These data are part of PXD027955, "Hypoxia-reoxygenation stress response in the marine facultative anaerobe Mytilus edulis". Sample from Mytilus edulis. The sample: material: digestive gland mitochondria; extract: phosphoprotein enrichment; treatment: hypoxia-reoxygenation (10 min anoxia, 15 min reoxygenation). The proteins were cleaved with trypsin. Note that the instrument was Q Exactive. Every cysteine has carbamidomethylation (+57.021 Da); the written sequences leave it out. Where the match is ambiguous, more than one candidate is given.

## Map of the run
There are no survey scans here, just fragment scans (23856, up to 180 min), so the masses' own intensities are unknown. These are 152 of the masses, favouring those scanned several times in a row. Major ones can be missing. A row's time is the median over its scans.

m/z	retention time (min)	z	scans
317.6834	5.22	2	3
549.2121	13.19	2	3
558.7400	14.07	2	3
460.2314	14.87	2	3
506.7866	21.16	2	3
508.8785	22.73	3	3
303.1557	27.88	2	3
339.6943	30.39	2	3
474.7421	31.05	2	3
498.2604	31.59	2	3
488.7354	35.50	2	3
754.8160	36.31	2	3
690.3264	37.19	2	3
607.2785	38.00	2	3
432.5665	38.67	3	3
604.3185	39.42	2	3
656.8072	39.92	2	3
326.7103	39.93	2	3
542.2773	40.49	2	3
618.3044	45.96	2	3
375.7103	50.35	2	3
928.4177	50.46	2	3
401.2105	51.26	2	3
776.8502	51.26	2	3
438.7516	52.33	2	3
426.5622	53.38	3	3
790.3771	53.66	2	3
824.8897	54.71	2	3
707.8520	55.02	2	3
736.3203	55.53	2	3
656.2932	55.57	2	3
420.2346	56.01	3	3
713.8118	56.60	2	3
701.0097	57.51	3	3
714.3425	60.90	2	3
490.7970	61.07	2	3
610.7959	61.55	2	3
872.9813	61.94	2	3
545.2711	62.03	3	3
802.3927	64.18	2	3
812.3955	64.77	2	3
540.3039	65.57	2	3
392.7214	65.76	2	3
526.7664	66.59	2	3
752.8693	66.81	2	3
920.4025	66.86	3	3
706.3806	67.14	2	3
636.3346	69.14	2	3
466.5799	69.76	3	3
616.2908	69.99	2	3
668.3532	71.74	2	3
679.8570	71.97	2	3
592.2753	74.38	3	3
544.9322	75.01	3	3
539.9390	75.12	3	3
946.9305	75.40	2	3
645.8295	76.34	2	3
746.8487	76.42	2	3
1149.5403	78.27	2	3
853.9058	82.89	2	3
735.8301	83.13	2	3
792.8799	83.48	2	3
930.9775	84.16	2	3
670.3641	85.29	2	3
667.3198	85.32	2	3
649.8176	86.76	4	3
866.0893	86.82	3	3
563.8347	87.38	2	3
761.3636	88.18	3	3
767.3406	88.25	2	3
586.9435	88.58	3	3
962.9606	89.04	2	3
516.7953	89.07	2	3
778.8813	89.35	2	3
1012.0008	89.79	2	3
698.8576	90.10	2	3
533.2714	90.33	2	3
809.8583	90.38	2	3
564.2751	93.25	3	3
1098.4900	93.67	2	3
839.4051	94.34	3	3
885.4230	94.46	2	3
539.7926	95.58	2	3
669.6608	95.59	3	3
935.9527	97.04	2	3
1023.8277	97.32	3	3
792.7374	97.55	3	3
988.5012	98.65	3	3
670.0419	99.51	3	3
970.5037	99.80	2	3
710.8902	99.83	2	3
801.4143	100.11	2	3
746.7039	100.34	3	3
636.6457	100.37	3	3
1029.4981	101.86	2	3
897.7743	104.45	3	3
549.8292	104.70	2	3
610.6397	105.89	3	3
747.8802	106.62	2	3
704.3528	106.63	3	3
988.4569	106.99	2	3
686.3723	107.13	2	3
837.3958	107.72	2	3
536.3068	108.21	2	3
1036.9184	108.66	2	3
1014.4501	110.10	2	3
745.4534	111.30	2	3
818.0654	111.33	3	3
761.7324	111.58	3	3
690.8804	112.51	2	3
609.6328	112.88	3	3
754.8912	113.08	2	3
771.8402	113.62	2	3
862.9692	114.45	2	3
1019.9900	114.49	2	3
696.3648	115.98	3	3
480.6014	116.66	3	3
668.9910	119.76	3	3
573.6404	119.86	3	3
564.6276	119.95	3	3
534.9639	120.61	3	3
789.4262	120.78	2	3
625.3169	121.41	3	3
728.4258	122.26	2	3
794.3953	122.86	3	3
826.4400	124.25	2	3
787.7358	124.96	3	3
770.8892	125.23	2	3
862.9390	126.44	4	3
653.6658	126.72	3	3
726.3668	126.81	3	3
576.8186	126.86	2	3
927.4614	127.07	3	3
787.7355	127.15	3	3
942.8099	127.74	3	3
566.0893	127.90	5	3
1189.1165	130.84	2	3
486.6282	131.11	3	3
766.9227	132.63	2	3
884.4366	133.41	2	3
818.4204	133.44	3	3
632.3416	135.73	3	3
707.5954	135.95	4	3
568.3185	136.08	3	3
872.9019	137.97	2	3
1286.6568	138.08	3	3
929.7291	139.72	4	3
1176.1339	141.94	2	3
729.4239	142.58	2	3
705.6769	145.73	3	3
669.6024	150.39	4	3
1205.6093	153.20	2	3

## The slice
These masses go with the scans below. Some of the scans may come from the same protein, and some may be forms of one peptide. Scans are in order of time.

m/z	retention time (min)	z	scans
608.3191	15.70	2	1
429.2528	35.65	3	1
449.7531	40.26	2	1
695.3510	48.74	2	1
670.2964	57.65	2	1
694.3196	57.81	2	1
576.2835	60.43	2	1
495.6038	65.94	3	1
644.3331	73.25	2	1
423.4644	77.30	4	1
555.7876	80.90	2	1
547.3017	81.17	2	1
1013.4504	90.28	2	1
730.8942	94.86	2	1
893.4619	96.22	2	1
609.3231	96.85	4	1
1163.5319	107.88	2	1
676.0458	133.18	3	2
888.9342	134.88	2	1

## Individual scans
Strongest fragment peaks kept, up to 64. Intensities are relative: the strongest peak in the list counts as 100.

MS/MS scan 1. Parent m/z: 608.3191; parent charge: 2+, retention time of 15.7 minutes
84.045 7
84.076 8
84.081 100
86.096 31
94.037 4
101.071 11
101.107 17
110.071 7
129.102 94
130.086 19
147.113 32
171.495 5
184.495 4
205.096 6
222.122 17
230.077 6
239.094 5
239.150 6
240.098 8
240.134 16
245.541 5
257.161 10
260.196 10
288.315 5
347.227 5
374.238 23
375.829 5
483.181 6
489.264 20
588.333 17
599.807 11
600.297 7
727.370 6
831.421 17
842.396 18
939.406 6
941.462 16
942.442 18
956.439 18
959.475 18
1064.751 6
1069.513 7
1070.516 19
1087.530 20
Fragment annotation:
  147.113 y1
  260.196 y2
  374.238 y3
  489.264 y4
  588.333 y5
  831.421 y7
  959.475 y8
  1087.530 y9
  257.161 b2
  727.370 b6
  842.396 b7
  956.439 b8
  1069.513 b9
  129.102 y1-H2O
  130.086 y1-NH3
  941.462 y8-H2O
  942.442 y8-NH3
  1070.516 y9-NH3
  239.150 b2-H2O
  240.134 b2-NH3
  939.406 b8-NH3
  101.107 a1
  599.807 prec-NH3++
  230.077 internal DN
  84.045 immonium E-H2O
  84.081 immonium K-NH3
  86.096 immonium L/I
  101.071 immonium Q
Peptide candidates:
1. KQQNEVDNLK, probability 0.99

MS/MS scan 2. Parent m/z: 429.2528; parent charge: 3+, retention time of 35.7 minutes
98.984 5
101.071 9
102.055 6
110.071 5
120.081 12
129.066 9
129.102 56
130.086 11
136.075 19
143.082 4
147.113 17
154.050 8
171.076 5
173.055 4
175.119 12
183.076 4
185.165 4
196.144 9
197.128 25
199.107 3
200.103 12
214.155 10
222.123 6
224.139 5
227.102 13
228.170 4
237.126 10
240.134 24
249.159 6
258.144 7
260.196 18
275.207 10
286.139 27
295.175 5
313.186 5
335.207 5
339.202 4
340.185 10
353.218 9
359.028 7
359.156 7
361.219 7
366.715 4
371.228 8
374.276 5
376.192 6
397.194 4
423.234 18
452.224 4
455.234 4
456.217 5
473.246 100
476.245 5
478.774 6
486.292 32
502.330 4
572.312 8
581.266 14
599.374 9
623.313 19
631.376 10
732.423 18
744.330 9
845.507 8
Fragment annotation:
  147.113 y1
  275.207 y2
  374.276 y3
  502.330 y4
  631.376 y5
  732.423 y6
  366.715 y6++
  845.507 y7
  313.186 b3
  129.102 y1-H2O
  130.086 y1-NH3
  478.774 y8-NH3++
  224.139 b2-H2O
  295.175 b3-H2O
  423.234 b4-H2O
  101.071 a1
  214.155 a2
  102.055 immonium E
Peptide candidates:
1. QIAQITEQVKK, probability 0.99

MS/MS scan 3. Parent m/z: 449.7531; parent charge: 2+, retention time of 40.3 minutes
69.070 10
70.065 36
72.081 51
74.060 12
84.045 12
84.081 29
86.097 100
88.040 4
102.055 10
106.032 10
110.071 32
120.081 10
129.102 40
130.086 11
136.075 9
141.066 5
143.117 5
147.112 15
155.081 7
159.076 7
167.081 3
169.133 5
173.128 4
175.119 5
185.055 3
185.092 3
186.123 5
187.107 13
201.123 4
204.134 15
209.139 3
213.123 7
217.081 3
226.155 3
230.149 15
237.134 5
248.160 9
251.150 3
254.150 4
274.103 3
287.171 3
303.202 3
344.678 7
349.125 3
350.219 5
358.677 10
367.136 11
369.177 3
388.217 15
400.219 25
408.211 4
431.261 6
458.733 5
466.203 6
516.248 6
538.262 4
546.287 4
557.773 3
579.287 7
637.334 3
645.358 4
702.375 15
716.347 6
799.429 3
Fragment annotation:
  147.112 y1
  204.134 y2
  303.202 y3
  431.261 y5
  546.287 y6
  645.358 y7
  702.375 y8
  799.429 y9
  400.219 y9++
  254.150 b3
  129.102 y1-H2O
  130.086 y1-NH3
  186.123 y2-H2O
  187.107 y2-NH3
  169.133 a2
  226.155 a3
  369.177 internal PGVD
  70.065 immonium P
  72.081 immonium V
  84.081 immonium K-NH3
  88.040 immonium D
Peptide candidates:
1. VPGVDGAVGK, probability 0.99

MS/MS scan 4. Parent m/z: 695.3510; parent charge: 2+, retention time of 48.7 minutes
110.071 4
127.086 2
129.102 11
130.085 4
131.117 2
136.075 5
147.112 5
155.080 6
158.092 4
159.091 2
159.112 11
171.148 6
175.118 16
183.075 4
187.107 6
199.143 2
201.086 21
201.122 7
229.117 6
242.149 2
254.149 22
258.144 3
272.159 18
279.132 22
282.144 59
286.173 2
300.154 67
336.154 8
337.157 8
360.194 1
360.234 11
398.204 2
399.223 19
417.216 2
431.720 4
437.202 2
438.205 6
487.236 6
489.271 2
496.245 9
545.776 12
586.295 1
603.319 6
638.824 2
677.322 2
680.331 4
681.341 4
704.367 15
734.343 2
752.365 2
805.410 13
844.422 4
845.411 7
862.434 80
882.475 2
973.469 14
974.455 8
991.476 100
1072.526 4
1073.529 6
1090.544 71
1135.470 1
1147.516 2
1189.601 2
Fragment annotation:
  175.118 y1
  360.234 y3
  489.271 y4
  603.319 y5
  704.367 y6
  805.410 y7
  862.434 y8
  431.720 y8++
  991.476 y9
  496.245 y9++
  1090.544 y10
  545.776 y10++
  1189.601 y11
  638.824 y12++
  201.086 b2
  300.154 b3
  399.223 b4
  158.092 y1-NH3
  586.295 y5-NH3
  844.422 y8-H2O
  845.411 y8-NH3
  973.469 y9-H2O
  974.455 y9-NH3
  487.236 y9-H2O++
  1072.526 y10-H2O
  183.075 b2-H2O
  282.144 b3-H2O
  272.159 a3
  159.112 internal SV-CO
  171.148 internal VV-CO
  187.107 internal SV
  199.143 internal VV
  201.122 internal VE-CO
  229.117 internal VE
  286.173 internal SVV
  1073.529 y10-H2O 13C
Peptide candidates:
1. (ac)-ASVVEGTTNEGKR, probability 0.99

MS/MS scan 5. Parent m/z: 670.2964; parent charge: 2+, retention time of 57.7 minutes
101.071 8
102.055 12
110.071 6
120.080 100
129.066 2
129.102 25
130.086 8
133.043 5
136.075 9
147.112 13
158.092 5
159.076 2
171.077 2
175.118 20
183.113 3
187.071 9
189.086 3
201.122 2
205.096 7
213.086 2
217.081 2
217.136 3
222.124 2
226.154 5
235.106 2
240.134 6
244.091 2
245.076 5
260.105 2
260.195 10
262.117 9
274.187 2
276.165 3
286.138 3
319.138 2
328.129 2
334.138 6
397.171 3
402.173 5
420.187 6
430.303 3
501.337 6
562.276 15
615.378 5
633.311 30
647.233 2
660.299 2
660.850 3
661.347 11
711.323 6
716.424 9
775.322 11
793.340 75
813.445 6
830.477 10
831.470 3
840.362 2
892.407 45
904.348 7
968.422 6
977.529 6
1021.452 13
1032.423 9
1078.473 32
Fragment annotation:
  175.118 y1
  274.187 y2
  562.276 y4
  633.311 y5
  793.340 y6
  397.171 y6++
  892.407 y7
  1021.452 y8
  1078.473 y9
  262.117 b3
  319.138 b4
  158.092 y1-NH3
  159.076 internal GE-CO
  187.071 internal GE
  205.096 internal GF
  260.105 internal VC
  286.138 internal GEV
  334.138 internal FGE
  101.071 immonium Q
  102.055 immonium E
  120.080 immonium F
  133.043 immonium C(cam)
Peptide candidates:
1. GGFGEVCACQVR, probability 0.99

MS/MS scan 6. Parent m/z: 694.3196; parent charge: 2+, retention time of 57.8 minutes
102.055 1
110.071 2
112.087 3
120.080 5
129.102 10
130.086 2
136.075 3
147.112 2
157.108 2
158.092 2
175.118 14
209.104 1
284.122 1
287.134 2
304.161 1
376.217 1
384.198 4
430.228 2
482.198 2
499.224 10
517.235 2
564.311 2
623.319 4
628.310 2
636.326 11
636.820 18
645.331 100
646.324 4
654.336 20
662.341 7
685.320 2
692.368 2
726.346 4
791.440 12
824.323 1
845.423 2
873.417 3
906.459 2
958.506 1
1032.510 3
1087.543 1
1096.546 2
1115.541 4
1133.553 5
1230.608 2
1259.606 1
Fragment annotation:
  175.118 y1
  304.161 y2
  564.311 y4
  692.368 y5
  791.440 y6
  906.459 y7
  824.323 b7
  157.108 y1-H2O
  158.092 y1-NH3
  287.134 y2-NH3
  1032.510 y9-H3PO4
  1133.553 y10-H3PO4
  384.198 b4-H3PO4
  499.224 b5-H3PO4
  726.346 b7-H3PO4
  873.417 b8-H3PO4
  1115.541 b10-H3PO4
  645.331 prec-H3PO4++
  685.320 prec-H2O++
  102.055 immonium E
  112.087 immonium R-NH3
  120.080 immonium F
Peptide candidates:
1. RTGS(ph)DVQFIER, probability 0.75
2. RT(ph)GSDVQFIER, probability 0.20

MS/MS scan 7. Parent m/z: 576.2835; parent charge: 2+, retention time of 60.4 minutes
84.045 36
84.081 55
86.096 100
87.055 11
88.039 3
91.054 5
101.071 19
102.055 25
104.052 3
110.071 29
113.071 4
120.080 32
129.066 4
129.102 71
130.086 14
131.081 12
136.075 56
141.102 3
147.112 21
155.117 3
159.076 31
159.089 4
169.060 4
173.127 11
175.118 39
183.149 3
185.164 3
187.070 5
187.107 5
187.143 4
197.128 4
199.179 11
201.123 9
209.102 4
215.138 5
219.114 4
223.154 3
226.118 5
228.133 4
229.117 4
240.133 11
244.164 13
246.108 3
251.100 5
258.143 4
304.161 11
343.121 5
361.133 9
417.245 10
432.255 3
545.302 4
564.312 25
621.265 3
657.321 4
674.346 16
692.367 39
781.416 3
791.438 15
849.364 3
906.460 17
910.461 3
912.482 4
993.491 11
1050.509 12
Fragment annotation:
  175.118 y1
  304.161 y2
  417.245 y3
  564.312 y4
  692.367 y5
  791.438 y6
  906.460 y7
  993.491 y8
  1050.509 y9
  159.076 b2
  246.108 b3
  361.133 b4
  343.121 b4-H2O
  131.081 a2
  228.133 internal VQ
  84.045 immonium E-H2O
  86.096 immonium L/I
  88.039 immonium D
  101.071 immonium Q
  102.055 immonium E
  120.080 immonium F
Peptide candidates:
1. TGSDVQFIER, probability 0.90

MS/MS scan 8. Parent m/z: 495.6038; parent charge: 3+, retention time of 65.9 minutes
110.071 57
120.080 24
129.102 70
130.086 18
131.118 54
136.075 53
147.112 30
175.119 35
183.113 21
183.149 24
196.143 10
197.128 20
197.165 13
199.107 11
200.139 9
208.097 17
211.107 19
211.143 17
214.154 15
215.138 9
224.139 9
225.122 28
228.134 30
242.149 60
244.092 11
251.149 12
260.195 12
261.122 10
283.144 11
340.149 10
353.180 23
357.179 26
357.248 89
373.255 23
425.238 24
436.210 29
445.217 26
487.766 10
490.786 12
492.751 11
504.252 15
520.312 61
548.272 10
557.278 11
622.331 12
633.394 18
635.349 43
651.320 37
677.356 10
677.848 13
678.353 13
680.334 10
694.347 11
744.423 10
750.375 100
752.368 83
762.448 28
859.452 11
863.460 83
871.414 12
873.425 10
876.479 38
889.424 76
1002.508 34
Fragment annotation:
  175.119 y1
  504.252 y4
  651.320 y5
  752.368 y6
  889.424 y7
  445.217 y7++
  1002.508 y8
  622.331 y10++
  242.149 b2
  871.414 y7-H2O
  436.210 y7-H2O++
  492.751 y8-H2O++
  557.278 y9-NH3++
  677.356 y11-H2O++
  677.848 y11-NH3++
  224.139 b2-H2O
  225.122 b2-NH3
  214.154 a2
  110.071 immonium H
  120.080 immonium F
  678.353 y11-NH3++ 13C
Peptide candidates:
1. LQLQIHTFNQSR, probability 0.99

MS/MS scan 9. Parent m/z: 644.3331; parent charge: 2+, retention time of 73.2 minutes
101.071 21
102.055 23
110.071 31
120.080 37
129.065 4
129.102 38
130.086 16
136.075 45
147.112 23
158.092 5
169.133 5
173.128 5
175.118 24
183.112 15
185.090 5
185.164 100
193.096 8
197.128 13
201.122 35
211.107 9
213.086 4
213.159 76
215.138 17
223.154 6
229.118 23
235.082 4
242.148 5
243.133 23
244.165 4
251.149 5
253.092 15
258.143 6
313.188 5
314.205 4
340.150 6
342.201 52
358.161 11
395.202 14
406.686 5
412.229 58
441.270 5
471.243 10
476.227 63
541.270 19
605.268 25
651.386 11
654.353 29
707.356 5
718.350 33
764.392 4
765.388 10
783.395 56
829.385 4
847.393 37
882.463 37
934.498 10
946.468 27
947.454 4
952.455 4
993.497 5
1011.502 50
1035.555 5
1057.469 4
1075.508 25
Fragment annotation:
  175.118 y1
  476.227 y4
  605.268 y5
  718.350 y6
  847.393 y7
  946.468 y8
  1075.508 y9
  213.159 b2
  342.201 b3
  441.270 b4
  158.092 y1-NH3
  412.229 y4-CH4SO
  541.270 y5-CH4SO
  654.353 y6-CH4SO
  783.395 y7-CH4SO
  829.385 y7-H2O
  882.463 y8-CH4SO
  1011.502 y9-CH4SO
  185.164 a2
  314.205 a3
  340.150 internal EVE-H2O
  358.161 internal EVE
  471.243 internal LEVE
  102.055 immonium E
Peptide candidates:
1. VLEVEIEPGM(ox)R, probability 0.99

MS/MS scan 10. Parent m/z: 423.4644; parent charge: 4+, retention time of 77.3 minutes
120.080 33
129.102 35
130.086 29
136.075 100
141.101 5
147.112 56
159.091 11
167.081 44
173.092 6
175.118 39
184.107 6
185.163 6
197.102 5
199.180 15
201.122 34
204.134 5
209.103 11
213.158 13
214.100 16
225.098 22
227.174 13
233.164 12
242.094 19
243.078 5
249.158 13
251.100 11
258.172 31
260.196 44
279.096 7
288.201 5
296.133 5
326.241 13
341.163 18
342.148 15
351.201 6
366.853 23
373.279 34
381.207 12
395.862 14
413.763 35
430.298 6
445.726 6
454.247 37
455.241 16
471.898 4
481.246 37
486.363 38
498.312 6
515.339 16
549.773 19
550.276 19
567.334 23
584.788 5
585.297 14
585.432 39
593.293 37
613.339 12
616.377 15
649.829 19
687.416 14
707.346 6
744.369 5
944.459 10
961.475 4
Fragment annotation: no ion series assigned
Peptide candidates: no reliable match

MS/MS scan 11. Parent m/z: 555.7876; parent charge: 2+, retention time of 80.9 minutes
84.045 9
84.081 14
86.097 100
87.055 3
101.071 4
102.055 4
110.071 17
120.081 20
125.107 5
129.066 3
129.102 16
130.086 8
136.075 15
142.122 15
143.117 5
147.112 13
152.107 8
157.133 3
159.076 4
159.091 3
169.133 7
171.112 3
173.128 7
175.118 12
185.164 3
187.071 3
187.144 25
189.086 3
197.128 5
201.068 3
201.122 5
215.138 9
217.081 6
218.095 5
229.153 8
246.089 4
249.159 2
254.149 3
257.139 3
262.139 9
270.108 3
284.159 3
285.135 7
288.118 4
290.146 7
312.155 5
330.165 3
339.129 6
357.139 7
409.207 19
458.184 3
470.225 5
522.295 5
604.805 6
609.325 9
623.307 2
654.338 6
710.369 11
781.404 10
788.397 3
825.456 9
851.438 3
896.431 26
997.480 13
Fragment annotation:
  147.112 y1
  262.139 y2
  409.207 y3
  522.295 y4
  609.325 y5
  710.369 y6
  781.404 y7
  896.431 y8
  997.480 y9
  215.138 b2
  330.165 b3
  129.102 y1-H2O
  130.086 y1-NH3
  197.128 b2-H2O
  312.155 b3-H2O
  187.144 a2
  159.076 internal DA-CO
  173.128 internal SI-CO
  187.071 internal DA
  189.086 internal TS
  201.122 internal SI
  217.081 internal TD
  270.108 internal TDA-H2O
  288.118 internal TDA
  84.081 immonium K-NH3
  86.097 immonium L/I
  120.081 immonium F
Peptide candidates:
1. LTDATSIFDK, probability 0.99

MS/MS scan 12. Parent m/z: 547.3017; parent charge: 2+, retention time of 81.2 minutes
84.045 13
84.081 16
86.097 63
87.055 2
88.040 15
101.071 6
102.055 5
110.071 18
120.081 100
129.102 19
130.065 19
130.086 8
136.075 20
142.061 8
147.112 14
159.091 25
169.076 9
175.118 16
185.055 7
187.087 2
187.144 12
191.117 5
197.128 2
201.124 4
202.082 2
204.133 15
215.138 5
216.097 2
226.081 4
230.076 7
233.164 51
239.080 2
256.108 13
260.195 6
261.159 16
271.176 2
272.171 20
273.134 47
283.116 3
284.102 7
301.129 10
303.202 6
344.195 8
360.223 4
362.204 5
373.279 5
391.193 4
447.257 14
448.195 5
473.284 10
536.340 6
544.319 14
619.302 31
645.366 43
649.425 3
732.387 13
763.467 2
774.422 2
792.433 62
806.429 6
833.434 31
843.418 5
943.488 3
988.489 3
Fragment annotation:
  147.112 y1
  204.133 y2
  303.202 y3
  360.223 y4
  447.257 y5
  619.302 y7
  732.387 y8
  833.434 y9
  261.159 b2
  362.204 b3
  129.102 y1-H2O
  130.086 y1-NH3
  273.134 y6-NH3++
  344.195 b3-H2O
  233.164 a2
  187.144 internal LT-CO
  197.128 internal LT-H2O
  215.138 internal LT
  84.081 immonium K-NH3
  86.097 immonium L/I
  88.040 immonium D
  120.081 immonium F
Peptide candidates:
1. FLTLGDSGVGK, probability 0.90

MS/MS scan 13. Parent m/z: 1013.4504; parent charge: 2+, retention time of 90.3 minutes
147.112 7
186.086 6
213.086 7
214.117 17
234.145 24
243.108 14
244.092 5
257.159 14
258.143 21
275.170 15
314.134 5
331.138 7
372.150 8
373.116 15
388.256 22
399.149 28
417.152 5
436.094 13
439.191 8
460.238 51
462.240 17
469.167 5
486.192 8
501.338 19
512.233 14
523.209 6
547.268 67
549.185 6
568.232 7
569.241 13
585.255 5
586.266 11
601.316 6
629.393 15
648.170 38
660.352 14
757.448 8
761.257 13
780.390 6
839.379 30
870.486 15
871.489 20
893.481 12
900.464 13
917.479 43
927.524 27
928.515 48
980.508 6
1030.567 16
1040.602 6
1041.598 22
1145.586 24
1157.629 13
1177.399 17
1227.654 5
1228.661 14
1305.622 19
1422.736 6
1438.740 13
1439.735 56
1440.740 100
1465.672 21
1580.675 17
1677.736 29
Fragment annotation:
  147.112 y1
  275.170 y2
  388.256 y3
  501.338 y4
  629.393 y5
  757.448 y6
  917.479 y7
  1030.567 y8
  1145.586 y9
  1305.622 y10
  1465.672 y11
  1580.675 y12
  1677.736 y13
  839.379 y13++
  257.159 y2-H2O
  258.143 y2-NH3
  900.464 y7-NH3
  331.138 b3-H2O
  373.116 internal PDC
  417.152 internal CQQ
  436.094 internal DCC
  648.170 internal PDCCD
  761.257 internal PDCCDI
Peptide candidates:
1. FSNPDCCDICQQLLQK, probability 0.90
Another precursor seems to contribute: VNAGNEPDADIGPLISPESK (2+, m/z 1012.00): b2 214.117, y2 234.145, y4 460.238, y5 547.268, y6 660.352, y8 870.486, y14 1438.740

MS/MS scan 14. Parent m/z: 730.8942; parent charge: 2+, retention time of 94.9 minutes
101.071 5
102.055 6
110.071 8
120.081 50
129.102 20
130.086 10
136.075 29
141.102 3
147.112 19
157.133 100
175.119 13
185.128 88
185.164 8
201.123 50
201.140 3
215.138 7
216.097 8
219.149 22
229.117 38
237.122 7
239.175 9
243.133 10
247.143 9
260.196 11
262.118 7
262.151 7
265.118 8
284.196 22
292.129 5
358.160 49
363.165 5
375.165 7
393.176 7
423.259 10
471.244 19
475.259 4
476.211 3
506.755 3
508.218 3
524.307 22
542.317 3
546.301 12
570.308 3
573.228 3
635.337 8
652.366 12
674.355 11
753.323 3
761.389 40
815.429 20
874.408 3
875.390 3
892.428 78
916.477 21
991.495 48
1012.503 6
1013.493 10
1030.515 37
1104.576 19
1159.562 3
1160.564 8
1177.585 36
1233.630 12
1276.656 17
Fragment annotation:
  147.112 y1
  260.196 y2
  423.259 y3
  524.307 y4
  652.366 y5
  815.429 y6
  916.477 y7
  1030.515 y8
  1177.585 y9
  1276.656 y10
  185.128 b2
  284.196 b3
  129.102 y1-H2O
  130.086 y1-NH3
  635.337 y5-NH3
  1012.503 y8-H2O
  1013.493 y8-NH3
  506.755 y8-H2O++
  1160.564 y9-NH3
  157.133 a2
  216.097 internal NT
  219.149 internal VF-CO
  237.122 internal TY-CO
  247.143 internal VF
  262.118 internal FN
  265.118 internal TY
  292.129 internal YQ
  363.165 internal FNT
  375.165 internal TYQ-H2O
  393.176 internal TYQ
  101.071 immonium Q
  120.081 immonium F
  136.075 immonium Y
Peptide candidates:
1. AIVFNTYQTYLK, probability 0.99
Another precursor seems to contribute: DIELVMSQANVSR (2+, m/z 731.37): y1 175.119, b2 229.117, y2 262.151, b3 358.160, b4 471.244, y4 475.259, y5 546.301, b5 570.308, y6 674.355, y7 761.389, y8 892.428, y9 991.495, y10 1104.576, y11 1233.630

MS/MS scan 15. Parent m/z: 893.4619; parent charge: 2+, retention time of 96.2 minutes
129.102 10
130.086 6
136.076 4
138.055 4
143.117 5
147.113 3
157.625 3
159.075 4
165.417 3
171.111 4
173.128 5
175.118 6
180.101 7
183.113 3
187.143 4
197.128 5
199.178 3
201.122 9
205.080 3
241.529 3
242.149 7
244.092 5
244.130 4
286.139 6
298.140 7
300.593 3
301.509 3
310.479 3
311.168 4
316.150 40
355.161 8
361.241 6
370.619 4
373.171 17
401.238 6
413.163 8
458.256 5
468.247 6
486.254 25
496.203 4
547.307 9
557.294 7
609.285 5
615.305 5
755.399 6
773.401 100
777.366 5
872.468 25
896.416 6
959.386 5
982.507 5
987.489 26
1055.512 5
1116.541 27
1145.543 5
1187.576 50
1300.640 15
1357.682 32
Fragment annotation:
  147.113 y1
  361.241 y3
  547.307 y5
  773.401 y7
  872.468 y8
  987.489 y9
  1116.541 y10
  1187.576 y11
  1357.682 y13
  201.122 b2
  316.150 b3
  486.254 b5
  129.102 y1-H2O
  130.086 y1-NH3
  183.113 b2-H2O
  298.140 b3-H2O
  468.247 b5-H2O
  173.128 a2
  458.256 a5
  143.117 internal LG-CO
  171.111 internal LG
  197.128 internal VP
  242.149 internal GLA
  286.139 internal DLG
  373.171 internal SDLG
  413.163 internal PEGE
Peptide candidates:
1. ISDLGLAEDVPEGETIK, probability 0.99

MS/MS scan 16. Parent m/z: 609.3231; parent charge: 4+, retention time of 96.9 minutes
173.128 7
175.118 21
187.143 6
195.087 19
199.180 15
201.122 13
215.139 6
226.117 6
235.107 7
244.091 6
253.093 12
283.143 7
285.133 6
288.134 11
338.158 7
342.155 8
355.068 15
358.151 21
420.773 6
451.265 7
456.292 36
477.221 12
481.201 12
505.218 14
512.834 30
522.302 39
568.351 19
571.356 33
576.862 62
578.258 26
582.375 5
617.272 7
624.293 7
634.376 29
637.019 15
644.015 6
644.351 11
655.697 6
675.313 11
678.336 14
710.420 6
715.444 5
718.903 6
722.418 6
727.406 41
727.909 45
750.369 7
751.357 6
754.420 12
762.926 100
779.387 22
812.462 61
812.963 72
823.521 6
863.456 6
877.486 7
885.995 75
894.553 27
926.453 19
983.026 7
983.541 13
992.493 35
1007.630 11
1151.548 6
Fragment annotation:
  175.118 y1
  571.356 y5
  420.773 y7++
  456.292 y8++
  512.834 y9++
  576.862 y10++
  634.376 y11++
  727.406 y13++
  762.926 y14++
  812.462 y15++
  885.995 y16++
  983.026 y18++
  655.697 y18+++
  894.553 y8-NH3
  1007.630 y9-NH3
  568.351 y10-NH3++
  754.420 y14-NH3++
  877.486 y16-NH3++
  288.134 b3-H2O
  195.087 internal GH
  244.091 internal DQ
  285.133 internal HF
  342.155 internal GHF
  358.151 internal YGH
  505.218 internal FYGH
  727.909 y13++ 13C
  812.963 y15++ 13C
Peptide candidates:
1. GTFYGHFVAGEDQIAIRPLVSR picked at isotope +1, probability 0.99

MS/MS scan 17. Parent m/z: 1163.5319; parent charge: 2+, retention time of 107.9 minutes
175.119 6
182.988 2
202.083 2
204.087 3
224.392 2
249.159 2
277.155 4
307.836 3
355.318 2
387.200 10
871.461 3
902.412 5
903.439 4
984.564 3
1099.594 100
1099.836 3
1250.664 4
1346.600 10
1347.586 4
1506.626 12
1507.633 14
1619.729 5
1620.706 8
Fragment annotation: no ion series assigned
Peptide candidates: unknown

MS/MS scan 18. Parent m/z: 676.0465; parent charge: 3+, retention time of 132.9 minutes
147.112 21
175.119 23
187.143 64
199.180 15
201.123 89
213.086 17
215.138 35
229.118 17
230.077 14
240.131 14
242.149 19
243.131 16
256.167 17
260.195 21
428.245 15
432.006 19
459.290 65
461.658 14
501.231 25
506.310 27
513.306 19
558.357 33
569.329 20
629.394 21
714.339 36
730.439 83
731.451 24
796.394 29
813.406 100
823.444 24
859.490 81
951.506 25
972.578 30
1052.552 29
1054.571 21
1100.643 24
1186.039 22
Fragment annotation:
  147.112 y1
  260.195 y2
  459.290 y5
  558.357 y6
  629.394 y7
  730.439 y8
  859.490 y9
  972.578 y10
  215.138 b2
  501.231 b5
  714.339 b7
  813.406 b8
  187.143 a2
  201.123 internal LD-CO
  229.118 internal LD
  230.077 internal DN
  242.149 internal IQ
  243.131 internal LE
  256.167 internal AAI
Peptide candidates:
1. TLDNGVNVIQLETAVGAAIK, probability 0.99

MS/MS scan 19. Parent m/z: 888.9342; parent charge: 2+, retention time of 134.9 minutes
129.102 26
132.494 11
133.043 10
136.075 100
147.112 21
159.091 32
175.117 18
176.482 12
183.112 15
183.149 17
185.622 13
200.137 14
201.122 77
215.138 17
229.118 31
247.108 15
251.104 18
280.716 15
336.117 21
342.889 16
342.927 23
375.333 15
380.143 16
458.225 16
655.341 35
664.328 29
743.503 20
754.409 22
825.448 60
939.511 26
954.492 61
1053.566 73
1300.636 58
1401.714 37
Fragment annotation:
  175.117 y1
  655.341 y5
  754.409 y6
  825.448 y7
  954.492 y8
  1053.566 y9
  1300.636 y11
  229.118 b2
  201.122 a2
  133.043 immonium C(cam)
Peptide candidates:
1. DLFTSCVEAVTEHLR, probability 0.99

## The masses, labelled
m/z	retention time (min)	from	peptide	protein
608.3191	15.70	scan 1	KQQNEVDNLK	UspA domain-containing protein (A0A8S3UH44)
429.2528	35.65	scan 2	QIAQITEQVKK	UspA domain-containing protein (A0A8S3UH44)
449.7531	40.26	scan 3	VPGVDGAVGK	RAB27A (A0A8S3QU58)
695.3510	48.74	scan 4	(ac)-ASVVEGTTNEGKR	UspA domain-containing protein (A0A8S3QZ01)
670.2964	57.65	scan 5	GGFGEVCACQVR	G protein-coupled receptor kinase (A0A8S3TJX5)
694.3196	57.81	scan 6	RTGS(ph)DVQFIER (site uncertain)	UTP--glucose-1-phosphate uridylyltransferase (A0A8S3VF90)
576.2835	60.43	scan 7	TGSDVQFIER	UTP--glucose-1-phosphate uridylyltransferase (A0A8S3VF90)
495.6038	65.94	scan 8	LQLQIHTFNQSR	UTP--glucose-1-phosphate uridylyltransferase (A0A8S3VF90)
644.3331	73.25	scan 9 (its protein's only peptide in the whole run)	VLEVEIEPGM(ox)R	DNAJB11 (A0A8S3TPG5) (rests on one peptide)
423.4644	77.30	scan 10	unknown	-
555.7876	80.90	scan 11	LTDATSIFDK	G protein-coupled receptor kinase (A0A8S3TJX5)
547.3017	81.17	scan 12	FLTLGDSGVGK	RAB27A (A0A8S3QU58)
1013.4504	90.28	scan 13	FSNPDCCDICQQLLQK	G protein-coupled receptor kinase (A0A8S3TJX5)
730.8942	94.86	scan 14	AIVFNTYQTYLK	Proline dehydrogenase (A0A8S3TM52)
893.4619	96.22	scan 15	ISDLGLAEDVPEGETIK	G protein-coupled receptor kinase (A0A8S3TJX5)
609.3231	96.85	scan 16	GTFYGHFVAGEDQIAIRPLVSR picked at isotope +1	Proline dehydrogenase (A0A8S3TM52)
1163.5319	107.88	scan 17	unknown	-
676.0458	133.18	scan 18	TLDNGVNVIQLETAVGAAIK	UTP--glucose-1-phosphate uridylyltransferase (A0A8S3VF90)
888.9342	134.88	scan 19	DLFTSCVEAVTEHLR	G protein-coupled receptor kinase (A0A8S3TJX5)

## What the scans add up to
- Scans 1 and 2: 2 peptides of UspA domain-containing protein (MEDL_52804, A0A8S3UH44). These scans cover residues 86-105 of its 170 residues.
- Scans 3 and 12: 2 peptides of RAB27A (MEDL_12951, A0A8S3QU58). These scans cover residues 50-60 and 93-102 of its 198 residues.
- Scans 5, 11, 13, 15 and 19: 5 peptides of G protein-coupled receptor kinase (MEDL_46527, A0A8S3TJX5). These scans cover residues 97-106, 139-153, 194-205, 326-342 and 411-426 of its 571 residues.
- Scans 6, 7, 8 and 18: 4 peptides of UTP--glucose-1-phosphate uridylyltransferase (MEDL_63916, A0A8S3VF90). These scans cover residues 21-31, 127-138 and 300-319 of its 450 residues.
- Scans 14 and 16: 2 peptides of Proline dehydrogenase (MEDL_43624, A0A8S3TM52). These scans cover residues 118-139 and 410-421 of its 612 residues.